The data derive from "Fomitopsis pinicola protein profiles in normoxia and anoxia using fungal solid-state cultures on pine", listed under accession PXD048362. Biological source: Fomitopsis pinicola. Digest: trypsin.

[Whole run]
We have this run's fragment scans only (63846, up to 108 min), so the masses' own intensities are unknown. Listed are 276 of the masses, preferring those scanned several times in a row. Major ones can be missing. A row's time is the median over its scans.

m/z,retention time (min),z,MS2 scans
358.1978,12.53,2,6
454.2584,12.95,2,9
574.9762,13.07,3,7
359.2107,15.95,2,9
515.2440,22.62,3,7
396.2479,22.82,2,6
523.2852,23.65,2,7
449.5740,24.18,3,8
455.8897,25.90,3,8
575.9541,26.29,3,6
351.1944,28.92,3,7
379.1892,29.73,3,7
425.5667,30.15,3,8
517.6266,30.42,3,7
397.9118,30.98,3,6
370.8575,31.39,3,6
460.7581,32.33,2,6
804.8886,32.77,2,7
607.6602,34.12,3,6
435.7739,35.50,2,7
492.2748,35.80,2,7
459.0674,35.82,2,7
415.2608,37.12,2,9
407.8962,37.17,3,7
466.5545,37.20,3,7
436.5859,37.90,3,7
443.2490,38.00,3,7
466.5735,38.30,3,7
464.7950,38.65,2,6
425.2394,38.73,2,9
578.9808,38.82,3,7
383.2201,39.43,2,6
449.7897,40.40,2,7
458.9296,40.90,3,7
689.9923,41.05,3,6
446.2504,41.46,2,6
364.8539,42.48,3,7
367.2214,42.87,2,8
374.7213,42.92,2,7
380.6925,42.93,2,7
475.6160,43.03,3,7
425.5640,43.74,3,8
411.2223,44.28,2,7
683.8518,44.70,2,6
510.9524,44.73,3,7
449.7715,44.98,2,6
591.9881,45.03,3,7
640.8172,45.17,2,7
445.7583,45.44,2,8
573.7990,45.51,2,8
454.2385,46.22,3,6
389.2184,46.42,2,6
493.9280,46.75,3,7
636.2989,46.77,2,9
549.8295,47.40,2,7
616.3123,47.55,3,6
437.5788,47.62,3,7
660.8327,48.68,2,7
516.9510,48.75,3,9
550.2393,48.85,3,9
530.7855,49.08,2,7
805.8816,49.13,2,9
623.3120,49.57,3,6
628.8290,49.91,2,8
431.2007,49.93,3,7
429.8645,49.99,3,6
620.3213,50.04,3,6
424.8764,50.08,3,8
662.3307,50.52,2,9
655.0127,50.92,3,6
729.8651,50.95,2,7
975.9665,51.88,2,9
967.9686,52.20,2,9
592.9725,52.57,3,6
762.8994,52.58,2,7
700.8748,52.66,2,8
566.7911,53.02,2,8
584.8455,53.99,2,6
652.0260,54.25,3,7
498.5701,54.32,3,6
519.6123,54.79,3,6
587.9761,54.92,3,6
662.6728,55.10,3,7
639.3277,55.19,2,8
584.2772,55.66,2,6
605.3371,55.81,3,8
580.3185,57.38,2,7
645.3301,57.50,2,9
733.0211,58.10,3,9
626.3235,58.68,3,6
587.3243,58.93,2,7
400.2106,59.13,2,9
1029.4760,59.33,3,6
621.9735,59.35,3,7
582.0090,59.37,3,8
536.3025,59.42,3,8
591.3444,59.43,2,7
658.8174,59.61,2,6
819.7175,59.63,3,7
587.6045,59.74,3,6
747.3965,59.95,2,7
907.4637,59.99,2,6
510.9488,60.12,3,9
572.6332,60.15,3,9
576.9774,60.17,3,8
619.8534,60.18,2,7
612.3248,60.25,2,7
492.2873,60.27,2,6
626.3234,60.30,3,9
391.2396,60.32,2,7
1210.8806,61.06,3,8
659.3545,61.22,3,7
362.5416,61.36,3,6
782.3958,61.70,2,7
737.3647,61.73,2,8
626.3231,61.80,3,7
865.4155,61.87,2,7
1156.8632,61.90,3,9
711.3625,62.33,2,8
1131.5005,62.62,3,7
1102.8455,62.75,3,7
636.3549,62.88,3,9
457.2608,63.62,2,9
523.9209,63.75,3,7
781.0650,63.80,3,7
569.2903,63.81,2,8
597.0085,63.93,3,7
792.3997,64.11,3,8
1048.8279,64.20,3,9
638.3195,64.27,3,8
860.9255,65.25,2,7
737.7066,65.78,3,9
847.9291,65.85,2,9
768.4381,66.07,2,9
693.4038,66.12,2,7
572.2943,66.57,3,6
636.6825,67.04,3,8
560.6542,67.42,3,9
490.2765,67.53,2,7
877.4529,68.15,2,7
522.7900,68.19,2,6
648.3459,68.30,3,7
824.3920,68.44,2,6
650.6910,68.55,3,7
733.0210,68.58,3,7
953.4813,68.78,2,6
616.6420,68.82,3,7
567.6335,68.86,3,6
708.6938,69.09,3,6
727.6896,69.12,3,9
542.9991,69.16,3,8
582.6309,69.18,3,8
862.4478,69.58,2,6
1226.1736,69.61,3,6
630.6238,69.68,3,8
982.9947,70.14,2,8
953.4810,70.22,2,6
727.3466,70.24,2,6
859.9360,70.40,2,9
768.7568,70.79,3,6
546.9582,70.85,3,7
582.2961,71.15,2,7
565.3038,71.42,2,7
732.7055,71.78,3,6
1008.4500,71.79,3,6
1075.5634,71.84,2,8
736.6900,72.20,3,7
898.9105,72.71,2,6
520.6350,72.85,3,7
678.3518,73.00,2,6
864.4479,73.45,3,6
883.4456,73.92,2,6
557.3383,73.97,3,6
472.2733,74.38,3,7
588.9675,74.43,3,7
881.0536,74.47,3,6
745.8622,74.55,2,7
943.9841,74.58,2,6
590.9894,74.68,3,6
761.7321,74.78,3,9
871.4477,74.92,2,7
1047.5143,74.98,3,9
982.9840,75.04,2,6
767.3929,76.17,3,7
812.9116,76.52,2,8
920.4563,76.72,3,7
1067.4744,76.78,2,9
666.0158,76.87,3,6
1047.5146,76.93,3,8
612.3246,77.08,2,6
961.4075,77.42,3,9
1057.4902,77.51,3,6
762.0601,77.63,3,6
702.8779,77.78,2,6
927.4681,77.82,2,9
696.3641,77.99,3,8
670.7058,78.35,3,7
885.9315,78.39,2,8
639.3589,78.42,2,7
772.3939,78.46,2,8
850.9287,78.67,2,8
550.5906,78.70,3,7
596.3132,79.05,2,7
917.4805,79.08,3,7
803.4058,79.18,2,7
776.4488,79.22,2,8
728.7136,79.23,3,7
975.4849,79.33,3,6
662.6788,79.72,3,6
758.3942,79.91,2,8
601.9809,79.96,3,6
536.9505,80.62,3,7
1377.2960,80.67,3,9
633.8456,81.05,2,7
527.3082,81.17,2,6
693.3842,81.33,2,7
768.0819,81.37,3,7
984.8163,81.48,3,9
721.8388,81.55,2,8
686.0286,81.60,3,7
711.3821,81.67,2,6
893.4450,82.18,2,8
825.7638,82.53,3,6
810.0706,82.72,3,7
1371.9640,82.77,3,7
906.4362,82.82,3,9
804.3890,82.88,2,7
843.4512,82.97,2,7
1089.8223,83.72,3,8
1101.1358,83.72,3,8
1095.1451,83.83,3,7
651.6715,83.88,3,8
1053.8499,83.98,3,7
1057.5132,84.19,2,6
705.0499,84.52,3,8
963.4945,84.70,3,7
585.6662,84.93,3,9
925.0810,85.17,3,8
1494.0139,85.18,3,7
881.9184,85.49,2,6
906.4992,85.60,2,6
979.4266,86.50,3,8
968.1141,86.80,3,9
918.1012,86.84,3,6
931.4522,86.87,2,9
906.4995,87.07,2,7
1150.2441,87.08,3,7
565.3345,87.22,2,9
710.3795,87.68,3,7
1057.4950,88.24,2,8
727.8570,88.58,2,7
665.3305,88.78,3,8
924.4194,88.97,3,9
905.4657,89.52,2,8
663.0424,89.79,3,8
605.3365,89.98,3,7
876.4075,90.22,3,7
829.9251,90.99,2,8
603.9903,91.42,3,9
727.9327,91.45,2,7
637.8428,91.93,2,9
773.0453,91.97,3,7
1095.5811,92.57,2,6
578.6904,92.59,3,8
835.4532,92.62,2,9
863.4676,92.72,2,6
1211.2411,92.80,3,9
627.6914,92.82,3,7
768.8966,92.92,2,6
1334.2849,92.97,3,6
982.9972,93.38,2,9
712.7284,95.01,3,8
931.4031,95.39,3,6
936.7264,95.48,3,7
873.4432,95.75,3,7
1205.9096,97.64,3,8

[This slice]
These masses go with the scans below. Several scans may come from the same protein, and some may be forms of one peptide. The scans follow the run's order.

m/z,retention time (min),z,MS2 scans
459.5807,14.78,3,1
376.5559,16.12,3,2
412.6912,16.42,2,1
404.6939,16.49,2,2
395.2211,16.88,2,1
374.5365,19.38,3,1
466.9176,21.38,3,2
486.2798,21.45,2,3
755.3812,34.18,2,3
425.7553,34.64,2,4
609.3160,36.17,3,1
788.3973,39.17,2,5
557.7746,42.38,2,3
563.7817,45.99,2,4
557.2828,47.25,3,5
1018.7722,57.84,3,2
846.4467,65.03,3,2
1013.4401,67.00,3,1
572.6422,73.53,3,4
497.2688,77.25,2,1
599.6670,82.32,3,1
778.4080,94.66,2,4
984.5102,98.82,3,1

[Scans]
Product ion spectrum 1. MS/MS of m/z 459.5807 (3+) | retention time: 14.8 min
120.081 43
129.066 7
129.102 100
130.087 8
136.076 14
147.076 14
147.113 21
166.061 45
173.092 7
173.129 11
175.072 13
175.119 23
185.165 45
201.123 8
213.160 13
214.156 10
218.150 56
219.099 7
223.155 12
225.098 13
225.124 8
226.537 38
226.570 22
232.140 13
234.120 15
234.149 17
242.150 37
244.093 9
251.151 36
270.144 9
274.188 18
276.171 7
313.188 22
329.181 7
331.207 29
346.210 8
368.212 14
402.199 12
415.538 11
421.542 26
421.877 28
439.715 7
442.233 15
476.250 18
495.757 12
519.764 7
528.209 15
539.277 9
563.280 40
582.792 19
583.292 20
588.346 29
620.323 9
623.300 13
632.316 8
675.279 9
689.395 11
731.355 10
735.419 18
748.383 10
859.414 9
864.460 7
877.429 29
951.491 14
Fragment matches: y1 +K 147.113; y2 +S 234.149; y5 +KEE 620.323; y6 +Q 748.383; y7 +E 877.429; y8++ +I 495.757; y9++ +S 539.277; y10++ +S 582.792; y11++ +V 632.316; b2 +IV 213.160; y1-H2O 129.102; y1-NH3 130.087; y3-H2O++ 173.092; y6-NH3 731.355; y7-H2O 859.414; a2 185.165; y10++ iso1 583.292
Interpretation: IVSSIEQKEESK, secure
From: 14-3-3 domain-containing protein (FOMPIDRAFT_1031284, S8E5Z7, Fomitopsis schrenkii)
Probably mixed in: IHSSSEFKEVGR, 3+, precursor 459.24. Ions: y1 175.119; y2 232.140; b2 251.151; y3 331.207; y5 588.346; y6 735.419; y7 864.460; y8 951.491

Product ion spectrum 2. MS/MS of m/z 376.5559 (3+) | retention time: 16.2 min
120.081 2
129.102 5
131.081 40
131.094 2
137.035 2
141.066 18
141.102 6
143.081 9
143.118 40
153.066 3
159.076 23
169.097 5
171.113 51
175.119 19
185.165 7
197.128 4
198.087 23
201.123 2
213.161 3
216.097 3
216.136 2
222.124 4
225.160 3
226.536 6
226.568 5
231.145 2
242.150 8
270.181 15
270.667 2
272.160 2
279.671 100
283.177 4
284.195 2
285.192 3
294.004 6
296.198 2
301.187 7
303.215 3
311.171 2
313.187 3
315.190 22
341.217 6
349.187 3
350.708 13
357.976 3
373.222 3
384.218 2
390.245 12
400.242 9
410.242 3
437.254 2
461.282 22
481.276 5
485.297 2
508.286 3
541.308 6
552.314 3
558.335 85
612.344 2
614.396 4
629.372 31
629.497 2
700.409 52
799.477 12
Fragment matches: y1 +R 175.119; y2 +K 303.215; y3 +S 390.245; y4 +A 461.282; y4++ 231.145; y5 +P 558.335; y5++ 279.671; y6 +A 629.372; y6++ 315.190; y7 +A 700.409; y7++ 350.708; y8 +V 799.477; y8++ 400.242; y10++ +GL 485.297; b2 +GT 159.076; b3 +G 216.097; y3-NH3 373.222; y5-NH3 541.308; y5-H2O++ 270.667; y6-NH3 612.344; b2-H2O 141.066; b3-H2O 198.087; b4-H2O 311.171; b5-H2O 410.242; b6-H2O 481.276; b7-H2O 552.314; a2 131.081; int AP-CO 141.102; int AA 143.081; int GL-CO 143.118; int AP 169.097; int GL 171.113; int LV-CO 185.165; int LV 213.161; int SK 216.136; int VAA 242.150; int GLV 270.181; int TGL 272.160; int LVA 284.195; int GLVA 341.217
Interpretation: GTGLVAAPASKR, secure
From: Small ribosomal subunit protein uS5 (FOMPIDRAFT_1021696, S8FUW7, Fomitopsis schrenkii)

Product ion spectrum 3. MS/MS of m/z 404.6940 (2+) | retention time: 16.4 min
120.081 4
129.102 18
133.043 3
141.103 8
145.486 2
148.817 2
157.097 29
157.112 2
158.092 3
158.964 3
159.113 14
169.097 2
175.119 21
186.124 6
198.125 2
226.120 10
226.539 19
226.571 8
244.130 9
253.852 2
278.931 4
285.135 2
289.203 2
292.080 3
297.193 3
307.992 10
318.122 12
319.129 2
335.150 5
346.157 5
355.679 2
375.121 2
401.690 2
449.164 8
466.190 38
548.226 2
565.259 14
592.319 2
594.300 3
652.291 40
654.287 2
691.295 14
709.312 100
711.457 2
Fragment matches: y1 +R 175.119; y2 +C(cam) 335.150; y3 +M 466.190; y4 +V 565.259; y5 +S 652.291; y6 +G 709.312; b2 +VG 157.097; b3 +S 244.130; y1-NH3 158.092; y2-NH3 318.122; y3-NH3 449.164; y6-H2O 691.295; y6-H2O++ 346.157; b3-H2O 226.120; a2 129.102; int MC(cam) 292.080; imm C(cam) 133.043
Interpretation: VGSVMC(cam)R, secure
From: Small ribosomal subunit protein uS5 (FOMPIDRAFT_1021696, S8FUW7, Fomitopsis schrenkii)

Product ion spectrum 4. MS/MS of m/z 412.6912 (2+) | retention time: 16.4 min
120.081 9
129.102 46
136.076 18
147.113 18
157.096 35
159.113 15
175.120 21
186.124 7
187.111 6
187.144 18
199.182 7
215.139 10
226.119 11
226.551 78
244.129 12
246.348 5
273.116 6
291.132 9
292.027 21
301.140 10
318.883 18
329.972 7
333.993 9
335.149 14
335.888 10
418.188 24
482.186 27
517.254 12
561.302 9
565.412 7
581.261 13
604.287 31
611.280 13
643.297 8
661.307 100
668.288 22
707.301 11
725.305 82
Relative to scan 3, this peptide measures about 15.99 Da heavier. Recurring here: that scan's b2, b3, y1 and y2. Moved by the same mass: scan 3's y3 to 482.186, y4 to 581.261, y5 to 668.288, y6 to 725.305.
Fragment matches: y1 +R 175.120; y2 +C(cam) 335.149; y3 +M(ox) 482.186; y4 +V 581.261; y4++ 291.132; y5 +S 668.288; y6 +G 725.305; b2 +VG 157.096; b3 +S 244.129; y3-CH4SO 418.188; y4-CH4SO 517.254; y5-CH4SO 604.287; y6-CH4SO 661.307; y6-H2O 707.301; b3-H2O 226.119; a2 129.102
Interpretation: VGSVM(ox)C(cam)R, secure
From: Small ribosomal subunit protein uS5 (FOMPIDRAFT_1021696, S8FUW7, Fomitopsis schrenkii)

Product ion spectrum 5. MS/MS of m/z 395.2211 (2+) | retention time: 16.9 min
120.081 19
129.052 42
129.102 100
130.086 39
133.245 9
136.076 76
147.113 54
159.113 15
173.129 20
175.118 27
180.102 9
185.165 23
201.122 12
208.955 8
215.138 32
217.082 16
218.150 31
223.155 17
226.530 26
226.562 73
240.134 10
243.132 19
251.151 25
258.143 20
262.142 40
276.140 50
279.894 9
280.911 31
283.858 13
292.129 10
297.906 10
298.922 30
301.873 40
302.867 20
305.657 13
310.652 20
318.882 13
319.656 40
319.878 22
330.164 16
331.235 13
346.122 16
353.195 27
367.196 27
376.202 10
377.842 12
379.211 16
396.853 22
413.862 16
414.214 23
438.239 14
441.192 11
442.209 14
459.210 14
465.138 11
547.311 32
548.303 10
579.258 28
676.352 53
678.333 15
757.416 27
Fragment matches: y1 +K 147.113; y2 +A 218.150; y3 +L 331.235; y5 +SE 547.311; y6 +E 676.352; b2 +IE 243.132; b3 +S 330.164; b4 +E 459.210; y1-H2O 129.102; y1-NH3 130.086; y2-NH3 201.122; b4-H2O 441.192; a2 215.138; int ESE 346.122
Interpretation: IESELAK, probable
From: 14-3-3 domain-containing protein (FOMPIDRAFT_1031284, S8E5Z7, Fomitopsis schrenkii)

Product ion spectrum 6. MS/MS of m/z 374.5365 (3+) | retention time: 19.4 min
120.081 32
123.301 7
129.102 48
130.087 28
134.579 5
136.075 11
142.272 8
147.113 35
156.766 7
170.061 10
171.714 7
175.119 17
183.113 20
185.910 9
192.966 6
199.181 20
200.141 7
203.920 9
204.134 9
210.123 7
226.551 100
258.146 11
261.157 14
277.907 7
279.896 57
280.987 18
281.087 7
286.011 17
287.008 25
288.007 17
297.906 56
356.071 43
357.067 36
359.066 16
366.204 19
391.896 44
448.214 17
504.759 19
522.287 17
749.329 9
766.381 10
Fragment matches: y1 +K 147.113; y2 +G 204.134; y3 +G 261.157; y7 766.381; y8++ +E 448.214; y9++ +L 504.759; y1-H2O 129.102; y1-NH3 130.087; a2 199.181; imm Y 136.075
Interpretation: LLEDRYAGGK, secure
From: FAD-binding PCMH-type domain-containing protein (FOMPIDRAFT_90942, S8FYJ2, Fomitopsis schrenkii)

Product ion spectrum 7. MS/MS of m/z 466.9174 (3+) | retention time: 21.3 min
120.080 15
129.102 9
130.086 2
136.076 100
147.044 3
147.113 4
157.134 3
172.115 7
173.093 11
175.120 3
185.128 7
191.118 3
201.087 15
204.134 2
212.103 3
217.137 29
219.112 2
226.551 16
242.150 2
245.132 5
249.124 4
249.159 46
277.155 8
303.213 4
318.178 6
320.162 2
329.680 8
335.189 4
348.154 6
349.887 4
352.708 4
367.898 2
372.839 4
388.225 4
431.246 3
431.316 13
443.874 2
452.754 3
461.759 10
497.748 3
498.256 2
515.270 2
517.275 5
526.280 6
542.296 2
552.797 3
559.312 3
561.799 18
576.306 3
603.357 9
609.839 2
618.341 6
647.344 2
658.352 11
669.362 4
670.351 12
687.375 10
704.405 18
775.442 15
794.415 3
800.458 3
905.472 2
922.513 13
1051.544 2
Fragment matches: y1 +K 147.113; y2 +R 303.213; y5 +GDK 603.357; y6 +T 704.405; y6++ 352.708; y7 +A 775.442; y7++ 388.225; y8 +F 922.513; y8++ 461.759; y9 +E 1051.544; y9++ 526.280; y10++ +A 561.799; y11++ +L 618.341; b2 +YL 277.155; y1-H2O 129.102; y1-NH3 130.086; y6-NH3 687.375; y8-H2O++ 452.754; y9-H2O++ 517.275; y10-H2O++ 552.797; a2 249.159; int LA-CO 157.134; int AT 173.093; int LA 185.128; int FA-CO 191.118; int AE 201.087; int FA 219.112; int FAT 320.162; int AEF 348.154; imm F 120.080; imm Y 136.076
Interpretation: YLAEFATGDKRK, secure
From: 14-3-3 domain-containing protein (FOMPIDRAFT_1031284, S8E5Z7, Fomitopsis schrenkii)

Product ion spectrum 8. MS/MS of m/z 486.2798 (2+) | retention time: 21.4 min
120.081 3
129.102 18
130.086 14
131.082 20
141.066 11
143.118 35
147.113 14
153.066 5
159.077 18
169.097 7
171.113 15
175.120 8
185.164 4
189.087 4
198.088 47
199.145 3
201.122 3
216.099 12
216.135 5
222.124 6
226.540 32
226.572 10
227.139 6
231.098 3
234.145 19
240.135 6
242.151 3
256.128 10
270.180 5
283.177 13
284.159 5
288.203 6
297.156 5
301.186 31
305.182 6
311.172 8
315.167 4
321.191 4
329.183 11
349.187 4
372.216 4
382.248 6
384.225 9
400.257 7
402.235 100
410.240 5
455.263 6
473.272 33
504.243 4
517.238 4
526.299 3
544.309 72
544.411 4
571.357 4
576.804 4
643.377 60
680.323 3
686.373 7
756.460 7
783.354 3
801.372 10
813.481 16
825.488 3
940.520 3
Relative to scan 2, this peptide measures about 156.10 Da lighter. Recurring here: scan 2's b2 and b3. Moved by the same mass: that scan's y2 to 147.113 (y1 here), y3 to 234.145 (y2 here), y4 to 305.182 (y3 here), y5 to 402.235 (y4 here), y6 to 473.272 (y5 here).
Fragment matches: y1 +K 147.113; y2 +S 234.145; y3 +A 305.182; y4 +P 402.235; y5 +A 473.272; y6 +A 544.309; y7 +V 643.377; y8 +L 756.460; y9 +G 813.481; b2 +GT 159.077; b3 +G 216.099; b4 +L 329.183; y1-H2O 129.102; y1-NH3 130.086; y2-H2O 216.135; y4-H2O 384.225; y5-H2O 455.263; y6-H2O 526.299; b2-H2O 141.066; b3-H2O 198.088; b4-H2O 311.172; b5-H2O 410.240; a2 131.082; a4 301.186; int GL-CO 143.118; int AP 169.097; int GL 171.113; int AAP 240.135; int VAA 242.151; int PAS 256.128; int GLV 270.180
Interpretation: GTGLVAAPASK, secure
From: Small ribosomal subunit protein uS5 (FOMPIDRAFT_1021696, S8FUW7, Fomitopsis schrenkii)

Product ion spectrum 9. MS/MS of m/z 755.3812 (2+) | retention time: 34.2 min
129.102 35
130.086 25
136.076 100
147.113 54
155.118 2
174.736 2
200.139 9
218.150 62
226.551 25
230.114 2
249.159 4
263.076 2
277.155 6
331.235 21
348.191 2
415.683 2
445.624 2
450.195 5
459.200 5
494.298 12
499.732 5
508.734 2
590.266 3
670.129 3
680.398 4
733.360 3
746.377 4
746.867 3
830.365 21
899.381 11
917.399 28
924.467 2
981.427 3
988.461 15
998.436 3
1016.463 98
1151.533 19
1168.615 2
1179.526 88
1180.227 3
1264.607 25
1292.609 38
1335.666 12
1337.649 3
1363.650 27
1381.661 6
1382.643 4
Fragment matches: y1 +K 147.113; y2 +A 218.150; y3 +L 331.235; y4 +Y 494.298; y6 +SV 680.398; y8 +ED 924.467; b7 830.365; b7++ 415.683; b8 +S 917.399; b8++ 459.200; b9 +V 1016.463; b9++ 508.734; b10 +Y 1179.526; b10++ 590.266; b11 +L 1292.609; b12 +A 1363.650; y1-H2O 129.102; y1-NH3 130.086; y2-H2O 200.139; b8-H2O 899.381; b8-H2O++ 450.195; b9-H2O++ 499.732; a10 1151.533; p-H2O++ 746.377; p-NH3++ 746.867; int TQ 230.114; int YL-CO 249.159; int YL 277.155; int YLA 348.191; imm Y 136.076
Interpretation: (ac)-ATQSREDSVYLAK, secure
From: 14-3-3 domain-containing protein (FOMPIDRAFT_1031284, S8E5Z7, Fomitopsis schrenkii)

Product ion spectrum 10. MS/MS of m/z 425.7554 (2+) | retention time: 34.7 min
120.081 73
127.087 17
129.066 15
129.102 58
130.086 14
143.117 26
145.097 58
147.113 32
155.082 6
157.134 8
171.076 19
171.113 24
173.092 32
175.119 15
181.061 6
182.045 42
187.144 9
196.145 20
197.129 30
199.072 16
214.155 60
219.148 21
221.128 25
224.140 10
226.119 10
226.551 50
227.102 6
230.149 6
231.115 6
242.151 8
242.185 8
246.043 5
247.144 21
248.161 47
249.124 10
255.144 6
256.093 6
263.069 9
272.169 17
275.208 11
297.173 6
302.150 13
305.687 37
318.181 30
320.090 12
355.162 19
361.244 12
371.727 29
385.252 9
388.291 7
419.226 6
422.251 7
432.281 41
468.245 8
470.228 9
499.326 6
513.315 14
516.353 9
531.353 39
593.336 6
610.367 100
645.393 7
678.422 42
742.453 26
Fragment matches: y1 +K 147.113; y2 +T 248.161; y3 +I 361.244; y4 +A 432.281; y5 +V 531.353; y6 +F 678.422; b2 +AT 173.092; b4 +FV 419.226; y1-H2O 129.102; y1-NH3 130.086; y2-H2O 230.149; b2-H2O 155.082; b3-H2O 302.150; a2 145.097; int FVA 318.181; imm F 120.081
Interpretation: ATFVAITK, secure
From: Small ribosomal subunit protein uS5 (FOMPIDRAFT_1021696, S8FUW7, Fomitopsis schrenkii)
Probably mixed in: DM(ox)GLTPEQLKK, 3+, precursor 425.89. Ions: b2 263.069; y2 275.208; b3 320.090; y3 388.291; y4 516.353; y5 645.393

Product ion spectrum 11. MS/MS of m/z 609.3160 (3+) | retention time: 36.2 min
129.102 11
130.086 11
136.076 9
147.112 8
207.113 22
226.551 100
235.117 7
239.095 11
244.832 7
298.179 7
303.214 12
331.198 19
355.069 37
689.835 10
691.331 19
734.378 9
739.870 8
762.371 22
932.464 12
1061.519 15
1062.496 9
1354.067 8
Fragment matches: y1 +K 147.112; y3 +PS 331.198; b6 691.331; b7 +A 762.371; b9 +LG 932.464; b10 +E 1061.519; y1-H2O 129.102; y1-NH3 130.086; b13-H2O++ 689.835; b14-NH3++ 739.870; a7 734.378; imm Y 136.076
Interpretation: RGYWGAALGEPHTVPSK, probable
From: Small ribosomal subunit protein uS5 (FOMPIDRAFT_1021696, S8FUW7, Fomitopsis schrenkii)

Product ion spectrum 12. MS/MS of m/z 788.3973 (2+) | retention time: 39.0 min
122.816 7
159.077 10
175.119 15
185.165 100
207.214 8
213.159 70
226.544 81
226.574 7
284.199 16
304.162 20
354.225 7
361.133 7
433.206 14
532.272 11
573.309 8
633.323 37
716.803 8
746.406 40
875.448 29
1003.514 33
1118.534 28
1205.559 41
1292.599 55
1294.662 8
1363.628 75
Fragment matches: y1 +R 175.119; y2 +E 304.162; y3 +E 433.206; y4 +V 532.272; y5 +T 633.323; y6 +L 746.406; y7 +E 875.448; y8 +Q 1003.514; y9 +D 1118.534; y10 +S 1205.559; y11 +S 1292.599; y12 +A 1363.628; b2 +LV 213.159; b3 +A 284.199; a2 185.165; int AS 159.077
Interpretation: LVASSDQELTVEER, secure
From: 14-3-3 domain-containing protein (FOMPIDRAFT_1031284, S8E5Z7, Fomitopsis schrenkii)

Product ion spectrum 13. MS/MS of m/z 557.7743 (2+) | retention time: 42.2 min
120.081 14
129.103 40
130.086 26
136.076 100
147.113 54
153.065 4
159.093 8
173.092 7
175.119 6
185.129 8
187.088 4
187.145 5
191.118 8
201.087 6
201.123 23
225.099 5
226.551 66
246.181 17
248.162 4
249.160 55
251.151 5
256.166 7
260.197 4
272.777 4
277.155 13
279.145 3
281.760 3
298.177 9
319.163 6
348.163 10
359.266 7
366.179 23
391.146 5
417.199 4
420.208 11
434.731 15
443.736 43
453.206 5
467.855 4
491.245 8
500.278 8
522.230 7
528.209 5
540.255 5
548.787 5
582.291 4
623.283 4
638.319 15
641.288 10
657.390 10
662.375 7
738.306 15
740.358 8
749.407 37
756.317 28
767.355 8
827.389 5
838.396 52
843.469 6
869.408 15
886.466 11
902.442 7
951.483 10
Compared with scan 7, the neutral mass is about 284.20 Da lighter. Recurring here: that scan's b2 and y1. Shifted by that mass: that scan's y5 to 319.163 (y3 here), y6 to 420.208 (y4 here), y7 to 491.245 (y5 here), y8 to 638.319 (y6 here), y9 to 767.355 (y7 here).
Fragment matches: y1 +K 147.113; y3 +GD 319.163; y4 +T 420.208; y5 +A 491.245; y6 +F 638.319; y7 +E 767.355; y8 +A 838.396; y9 +L 951.483; b2 +YL 277.155; y1-H2O 129.103; y1-NH3 130.086; a2 249.160; int AT 173.092; int LA 185.129; int AE 201.087; imm F 120.081; imm Y 136.076
Interpretation: YLAEFATGDK, secure
From: 14-3-3 domain-containing protein (FOMPIDRAFT_1031284, S8E5Z7, Fomitopsis schrenkii)

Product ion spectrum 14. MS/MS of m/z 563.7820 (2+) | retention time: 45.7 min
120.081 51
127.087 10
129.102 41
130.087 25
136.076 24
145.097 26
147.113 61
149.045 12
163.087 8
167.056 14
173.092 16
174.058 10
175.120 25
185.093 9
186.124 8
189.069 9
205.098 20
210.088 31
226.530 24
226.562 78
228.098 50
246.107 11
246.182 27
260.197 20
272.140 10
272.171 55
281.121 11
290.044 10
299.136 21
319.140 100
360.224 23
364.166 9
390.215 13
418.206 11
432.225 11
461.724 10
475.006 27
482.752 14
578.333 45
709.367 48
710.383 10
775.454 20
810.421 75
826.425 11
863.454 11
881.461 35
Fragment matches: y1 +K 147.113; y2 +L 260.197; y5 +GNF 578.333; y6 +M 709.367; y7 +T 810.421; y8 +A 881.461; b3 +GST 246.107; y1-H2O 129.102; y1-NH3 130.087; y8-H2O 863.454; y8-H2O++ 432.225; y9-H2O++ 482.752; b3-H2O 228.098; b4-H2O 299.136; int TA-CO 145.097; int TA 173.092; int MG 189.069; int GNF 319.140; imm F 120.081
Interpretation: GSTATMGNFLK, secure
From: Small ribosomal subunit protein uS5 (FOMPIDRAFT_1021696, S8FUW7, Fomitopsis schrenkii)

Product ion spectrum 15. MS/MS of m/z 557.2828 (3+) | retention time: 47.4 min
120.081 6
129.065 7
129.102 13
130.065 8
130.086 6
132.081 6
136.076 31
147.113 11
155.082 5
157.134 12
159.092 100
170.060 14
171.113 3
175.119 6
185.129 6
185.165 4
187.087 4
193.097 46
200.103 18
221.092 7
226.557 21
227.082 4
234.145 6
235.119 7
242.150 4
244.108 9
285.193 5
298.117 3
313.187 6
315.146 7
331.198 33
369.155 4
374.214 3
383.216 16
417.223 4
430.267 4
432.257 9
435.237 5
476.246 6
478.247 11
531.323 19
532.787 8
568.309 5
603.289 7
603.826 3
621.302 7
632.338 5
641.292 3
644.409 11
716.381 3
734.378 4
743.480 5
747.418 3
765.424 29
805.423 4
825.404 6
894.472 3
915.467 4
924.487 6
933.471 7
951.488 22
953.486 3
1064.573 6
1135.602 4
Fragment matches: y1 +K 147.113; y2 +S 234.145; y3 +P 331.198; y4 +V 430.267; y7 +PHT 765.424; y7++ 383.216; y8 +E 894.472; y9 +G 951.488; y9++ 476.246; y10 +L 1064.573; y10++ 532.787; y11 +A 1135.602; y11++ 568.309; y12++ +A 603.826; y13++ +G 632.338; b2 +GY 221.092; y1-H2O 129.102; y1-NH3 130.086; y3-H2O 313.187; y7-H2O 747.418; y7-H2O++ 374.214; y9-H2O 933.471; a2 193.097; int GA 129.065; int AL-CO 157.134; int LG 171.113; int AL 185.129; int GAA 200.103; int PH 235.119; int ALG 242.150; int WG 244.108; int WGA 315.146; int PHTV 435.237; imm Y 136.076; imm W 159.092
Interpretation: GYWGAALGEPHTVPSK, secure
From: Small ribosomal subunit protein uS5 (FOMPIDRAFT_1021696, S8FUW7, Fomitopsis schrenkii)

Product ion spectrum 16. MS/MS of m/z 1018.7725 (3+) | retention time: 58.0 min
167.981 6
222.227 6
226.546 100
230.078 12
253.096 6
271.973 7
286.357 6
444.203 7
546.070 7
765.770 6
Fragment matches: b2 +DN 230.078; b4 +LT 444.203
Interpretation: DNLTLWTSDM(ox)QESDKPGEKEDEAAAEE, uncertain
From: 14-3-3 domain-containing protein (FOMPIDRAFT_1031284, S8E5Z7, Fomitopsis schrenkii), if the peptide is right

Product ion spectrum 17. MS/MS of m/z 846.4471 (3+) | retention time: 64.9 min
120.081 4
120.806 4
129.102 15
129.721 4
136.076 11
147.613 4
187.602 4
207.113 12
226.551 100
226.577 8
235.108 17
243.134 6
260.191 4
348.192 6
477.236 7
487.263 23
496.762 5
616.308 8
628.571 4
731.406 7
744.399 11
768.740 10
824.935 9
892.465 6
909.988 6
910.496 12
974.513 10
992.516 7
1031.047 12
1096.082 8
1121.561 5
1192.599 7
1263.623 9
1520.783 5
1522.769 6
Fragment matches: y4 487.263; y5 +E 616.308; y6 +K 744.399; y8 +TF 992.516; y8++ 496.762; y9 +E 1121.561; y10 +A 1192.599; y11 +A 1263.623; y14 +GTV 1520.783; y15++ +K 824.935; y17++ +GL 909.988; y18++ +E 974.513; y19++ +L 1031.047; b2 +YA 235.108; b3 +L 348.192; b4 +E 477.236; a2 207.113; int LE 243.134; imm F 120.081; imm Y 136.076; y17++ iso1 910.496
Interpretation: YALELEGLKGTVAAETFKEPSQR, secure
From: FAD-binding PCMH-type domain-containing protein (FOMPIDRAFT_90942, S8FYJ2, Fomitopsis schrenkii)

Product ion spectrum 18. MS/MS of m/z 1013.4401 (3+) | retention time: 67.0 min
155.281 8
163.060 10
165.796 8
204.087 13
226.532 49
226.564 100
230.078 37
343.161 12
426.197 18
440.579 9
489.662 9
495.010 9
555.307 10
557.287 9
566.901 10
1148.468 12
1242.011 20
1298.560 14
Fragment matches: y21++ 1148.468; b2 +DN 230.078; b3 +L 343.161; b5 +TL 557.287; b4-H2O 426.197
Interpretation: DNLTLWTSDMQESDKPGEKEDEAAAEE, uncertain
From: 14-3-3 domain-containing protein (FOMPIDRAFT_1031284, S8E5Z7, Fomitopsis schrenkii), if the peptide is right

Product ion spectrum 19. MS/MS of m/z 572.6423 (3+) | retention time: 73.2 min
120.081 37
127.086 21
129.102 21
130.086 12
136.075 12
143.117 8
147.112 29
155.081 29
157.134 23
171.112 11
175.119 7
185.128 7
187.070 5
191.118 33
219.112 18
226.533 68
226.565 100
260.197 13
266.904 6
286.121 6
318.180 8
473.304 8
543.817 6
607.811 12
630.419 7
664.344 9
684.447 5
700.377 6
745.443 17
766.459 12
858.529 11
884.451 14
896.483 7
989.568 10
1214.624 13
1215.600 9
Fragment matches: y1 +K 147.112; y5 473.304; y8 +GHV 766.459; y12 1214.624; y12++ 607.811; y13++ +I 664.344; b2 +AF 219.112; b3 +V 318.180; y1-H2O 129.102; y1-NH3 130.086; a2 191.118; imm F 120.081
Interpretation: AFVAIGDFEGHVGLGVK, probable
From: Small ribosomal subunit protein uS5 (FOMPIDRAFT_1021696, S8FUW7, Fomitopsis schrenkii)

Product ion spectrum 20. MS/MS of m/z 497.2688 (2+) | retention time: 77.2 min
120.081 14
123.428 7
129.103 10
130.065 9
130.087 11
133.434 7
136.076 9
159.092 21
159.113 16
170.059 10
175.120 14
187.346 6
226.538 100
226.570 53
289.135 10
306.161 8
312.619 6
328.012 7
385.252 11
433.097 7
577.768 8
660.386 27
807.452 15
Fragment matches: y1 +R 175.120; y3 +PL 385.252; y5 +FQ 660.386; y6 +F 807.452; a2 306.161; imm F 120.081; imm W 159.092
Interpretation: WFFQPLR, probable
From: FAD-binding PCMH-type domain-containing protein (FOMPIDRAFT_90942, S8FYJ2, Fomitopsis schrenkii)

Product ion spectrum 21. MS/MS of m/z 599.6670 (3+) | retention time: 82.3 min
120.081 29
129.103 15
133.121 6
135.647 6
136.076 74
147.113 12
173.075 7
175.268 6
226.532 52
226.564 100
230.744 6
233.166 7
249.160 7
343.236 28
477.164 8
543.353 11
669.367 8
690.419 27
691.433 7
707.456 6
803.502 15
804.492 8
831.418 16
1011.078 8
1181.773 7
Fragment matches: y1 +K 147.113; y3 +PV 343.236; y5 +SL 543.353; y6 +F 690.419; y7 +L 803.502; y11++ 669.367; b7 831.418; y1-H2O 129.103; int SMEE 477.164; imm F 120.081; imm Y 136.076
Interpretation: IKSMEEIYLFSLPVK, secure
From: Small ribosomal subunit protein uS5 (FOMPIDRAFT_1021696, S8FUW7, Fomitopsis schrenkii)

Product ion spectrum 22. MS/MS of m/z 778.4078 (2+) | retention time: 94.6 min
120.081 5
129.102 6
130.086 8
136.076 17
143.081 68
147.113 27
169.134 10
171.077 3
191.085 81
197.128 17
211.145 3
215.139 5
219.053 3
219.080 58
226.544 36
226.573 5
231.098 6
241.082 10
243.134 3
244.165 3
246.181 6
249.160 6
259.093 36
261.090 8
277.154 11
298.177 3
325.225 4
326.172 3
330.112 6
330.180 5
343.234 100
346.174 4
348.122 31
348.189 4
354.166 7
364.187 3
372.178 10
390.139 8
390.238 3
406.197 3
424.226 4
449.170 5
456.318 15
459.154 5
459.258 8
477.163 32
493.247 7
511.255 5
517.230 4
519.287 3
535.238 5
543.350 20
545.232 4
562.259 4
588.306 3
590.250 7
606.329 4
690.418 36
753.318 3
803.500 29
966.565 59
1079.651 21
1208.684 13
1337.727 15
Relative to scan 21, the neutral mass is about 241.18 Da lighter. Recurring here: that scan's y1, y3, y5, y6 and y7. Moved by the same mass: that scan's b7 to 590.250 (b5 here).
Fragment matches: y1 +K 147.113; y2 +V 246.181; y3 +P 343.234; y4 +L 456.318; y5 +S 543.350; y6 +F 690.418; y7 +L 803.500; y8 +Y 966.565; y9 +I 1079.651; y10 +E 1208.684; y11 +E 1337.727; b2 +SM 219.080; b3 +E 348.122; b4 +E 477.163; b5 +I 590.250; b6 +Y 753.318; y1-H2O 129.102; y1-NH3 130.086; y3-H2O 325.225; b3-H2O 330.112; b4-H2O 459.154; a2 191.085; a4 449.170; int PV-CO 169.134; int PV 197.128; int LP 211.145; int EI-CO 215.139; int EE-CO 231.098; int EE-H2O 241.082; int EI 243.134; int IY-CO 249.160; int EE 259.093; int ME 261.090; int IY 277.154; int SLP 298.177; int LFS-H2O 330.180; int LFS 348.189; int EEI-H2O 354.166; int EEI 372.178; int IYL 390.238; int EIY 406.197; int YLF 424.226; int YLFS 511.255; int EEIY 535.238; imm F 120.081; imm Y 136.076
Interpretation: SMEEIYLFSLPVK, secure
From: Small ribosomal subunit protein uS5 (FOMPIDRAFT_1021696, S8FUW7, Fomitopsis schrenkii)

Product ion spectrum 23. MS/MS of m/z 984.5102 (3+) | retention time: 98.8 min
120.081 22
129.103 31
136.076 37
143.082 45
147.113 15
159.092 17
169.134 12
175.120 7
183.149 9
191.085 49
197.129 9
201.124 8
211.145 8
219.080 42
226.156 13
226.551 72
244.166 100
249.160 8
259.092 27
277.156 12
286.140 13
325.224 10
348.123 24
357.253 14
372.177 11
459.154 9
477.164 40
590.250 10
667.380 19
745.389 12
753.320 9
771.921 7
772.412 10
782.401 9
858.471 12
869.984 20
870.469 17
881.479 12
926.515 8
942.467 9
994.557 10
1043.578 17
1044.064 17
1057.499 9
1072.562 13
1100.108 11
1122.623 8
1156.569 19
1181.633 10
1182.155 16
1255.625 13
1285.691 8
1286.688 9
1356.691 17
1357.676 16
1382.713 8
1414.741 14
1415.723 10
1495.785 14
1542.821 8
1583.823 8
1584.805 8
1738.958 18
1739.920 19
Against scan 22, the neutral mass is about 1395.71 Da heavier. Recurring here: scan 22's b2, b3, b4, b5, b6 and y1. Shifted by that mass: that scan's y3 to 1738.958 (y14 here).
Fragment matches: y1 +K 147.113; y2 +P 244.166; y3 +L 357.253; y5 +YF 667.380; y6 +D 782.401; y7 +V 881.479; y8 +I 994.557; y9 +Q 1122.623; y10 +Y 1285.691; y11 +E 1414.741; y12 +K 1542.821; y12++ 771.921; y14 +PV 1738.958; y14++ 869.984; y15++ +L 926.515; y17++ +FS 1043.578; y18++ +L 1100.108; y19++ +Y 1181.633; b2 +SM 219.080; b3 +E 348.123; b4 +E 477.164; b5 +I 590.250; b6 +Y 753.320; y1-H2O 129.103; y2-H2O 226.156; b4-H2O 459.154; a2 191.085; int PV-CO 169.134; int LP-CO 183.149; int PV 197.129; int SL 201.124; int LP 211.145; int IY-CO 249.160; int EE 259.092; int IY 277.156; int PVK 325.224; int EEI 372.177; int PVKEYQ 745.389; imm F 120.081; imm Y 136.076; y10 iso1 1286.688
Interpretation: SMEEIYLFSLPVKEYQIVDYFLPK, secure
From: Small ribosomal subunit protein uS5 (FOMPIDRAFT_1021696, S8FUW7, Fomitopsis schrenkii)

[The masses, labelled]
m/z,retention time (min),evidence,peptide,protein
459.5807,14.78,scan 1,IVSSIEQKEESK,14-3-3 domain-containing protein (S8E5Z7)
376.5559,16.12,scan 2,GTGLVAAPASKR,Small ribosomal subunit protein uS5 (S8FUW7)
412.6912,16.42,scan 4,VGSVM(ox)C(cam)R,Small ribosomal subunit protein uS5 (S8FUW7)
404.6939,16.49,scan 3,VGSVMC(cam)R,Small ribosomal subunit protein uS5 (S8FUW7)
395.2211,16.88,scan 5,IESELAK,14-3-3 domain-containing protein (S8E5Z7)
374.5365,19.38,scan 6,LLEDRYAGGK,FAD-binding PCMH-type domain-containing protein (S8FYJ2)
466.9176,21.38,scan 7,YLAEFATGDKRK,14-3-3 domain-containing protein (S8E5Z7)
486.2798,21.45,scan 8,GTGLVAAPASK,Small ribosomal subunit protein uS5 (S8FUW7)
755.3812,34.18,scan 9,(ac)-ATQSREDSVYLAK,14-3-3 domain-containing protein (S8E5Z7)
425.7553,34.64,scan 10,ATFVAITK,Small ribosomal subunit protein uS5 (S8FUW7)
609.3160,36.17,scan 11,RGYWGAALGEPHTVPSK,Small ribosomal subunit protein uS5 (S8FUW7)
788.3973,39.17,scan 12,LVASSDQELTVEER,14-3-3 domain-containing protein (S8E5Z7)
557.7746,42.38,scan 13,YLAEFATGDK,14-3-3 domain-containing protein (S8E5Z7)
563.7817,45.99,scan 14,GSTATMGNFLK,Small ribosomal subunit protein uS5 (S8FUW7)
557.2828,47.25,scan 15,GYWGAALGEPHTVPSK,Small ribosomal subunit protein uS5 (S8FUW7)
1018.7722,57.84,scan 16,DNLTLWTSDM(ox)QESDKPGEKEDEAAAEE (uncertain),"14-3-3 domain-containing protein (S8E5Z7), if the peptide is right"
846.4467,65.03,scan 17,YALELEGLKGTVAAETFKEPSQR,FAD-binding PCMH-type domain-containing protein (S8FYJ2)
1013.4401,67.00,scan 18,DNLTLWTSDMQESDKPGEKEDEAAAEE (uncertain),"14-3-3 domain-containing protein (S8E5Z7), if the peptide is right"
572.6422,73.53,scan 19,AFVAIGDFEGHVGLGVK,Small ribosomal subunit protein uS5 (S8FUW7)
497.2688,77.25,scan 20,WFFQPLR,FAD-binding PCMH-type domain-containing protein (S8FYJ2)
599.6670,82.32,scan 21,IKSMEEIYLFSLPVK,Small ribosomal subunit protein uS5 (S8FUW7)
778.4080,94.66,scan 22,SMEEIYLFSLPVK,Small ribosomal subunit protein uS5 (S8FUW7)
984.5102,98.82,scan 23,SMEEIYLFSLPVKEYQIVDYFLPK,Small ribosomal subunit protein uS5 (S8FUW7)

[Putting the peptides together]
- Scans 1, 5, 7, 9, 12 and 13: 6 peptides of 14-3-3 domain-containing protein (FOMPIDRAFT_1031284, S8E5Z7, Fomitopsis schrenkii). These scans cover residues 2-14, 31-44, 64-75, 91-97 and 133-144 of its 254 residues. Scans 16 and 18 may belong here too.
- Scans 2, 3, 4, 8, 10, 11, 14, 15, 19, 21, 22 and 23: 11 peptides of Small ribosomal subunit protein uS5 (FOMPIDRAFT_1021696, S8FUW7, Fomitopsis schrenkii). These scans cover residues 52-77, 102-118, 143-159, 164-170, 177-188 and 204-222 of its 258 residues.
- Scans 6, 17 and 20: 3 peptides of FAD-binding PCMH-type domain-containing protein (FOMPIDRAFT_90942, S8FYJ2, Fomitopsis schrenkii). These scans cover residues 85-107, 117-126 and 129-135 of its 526 residues.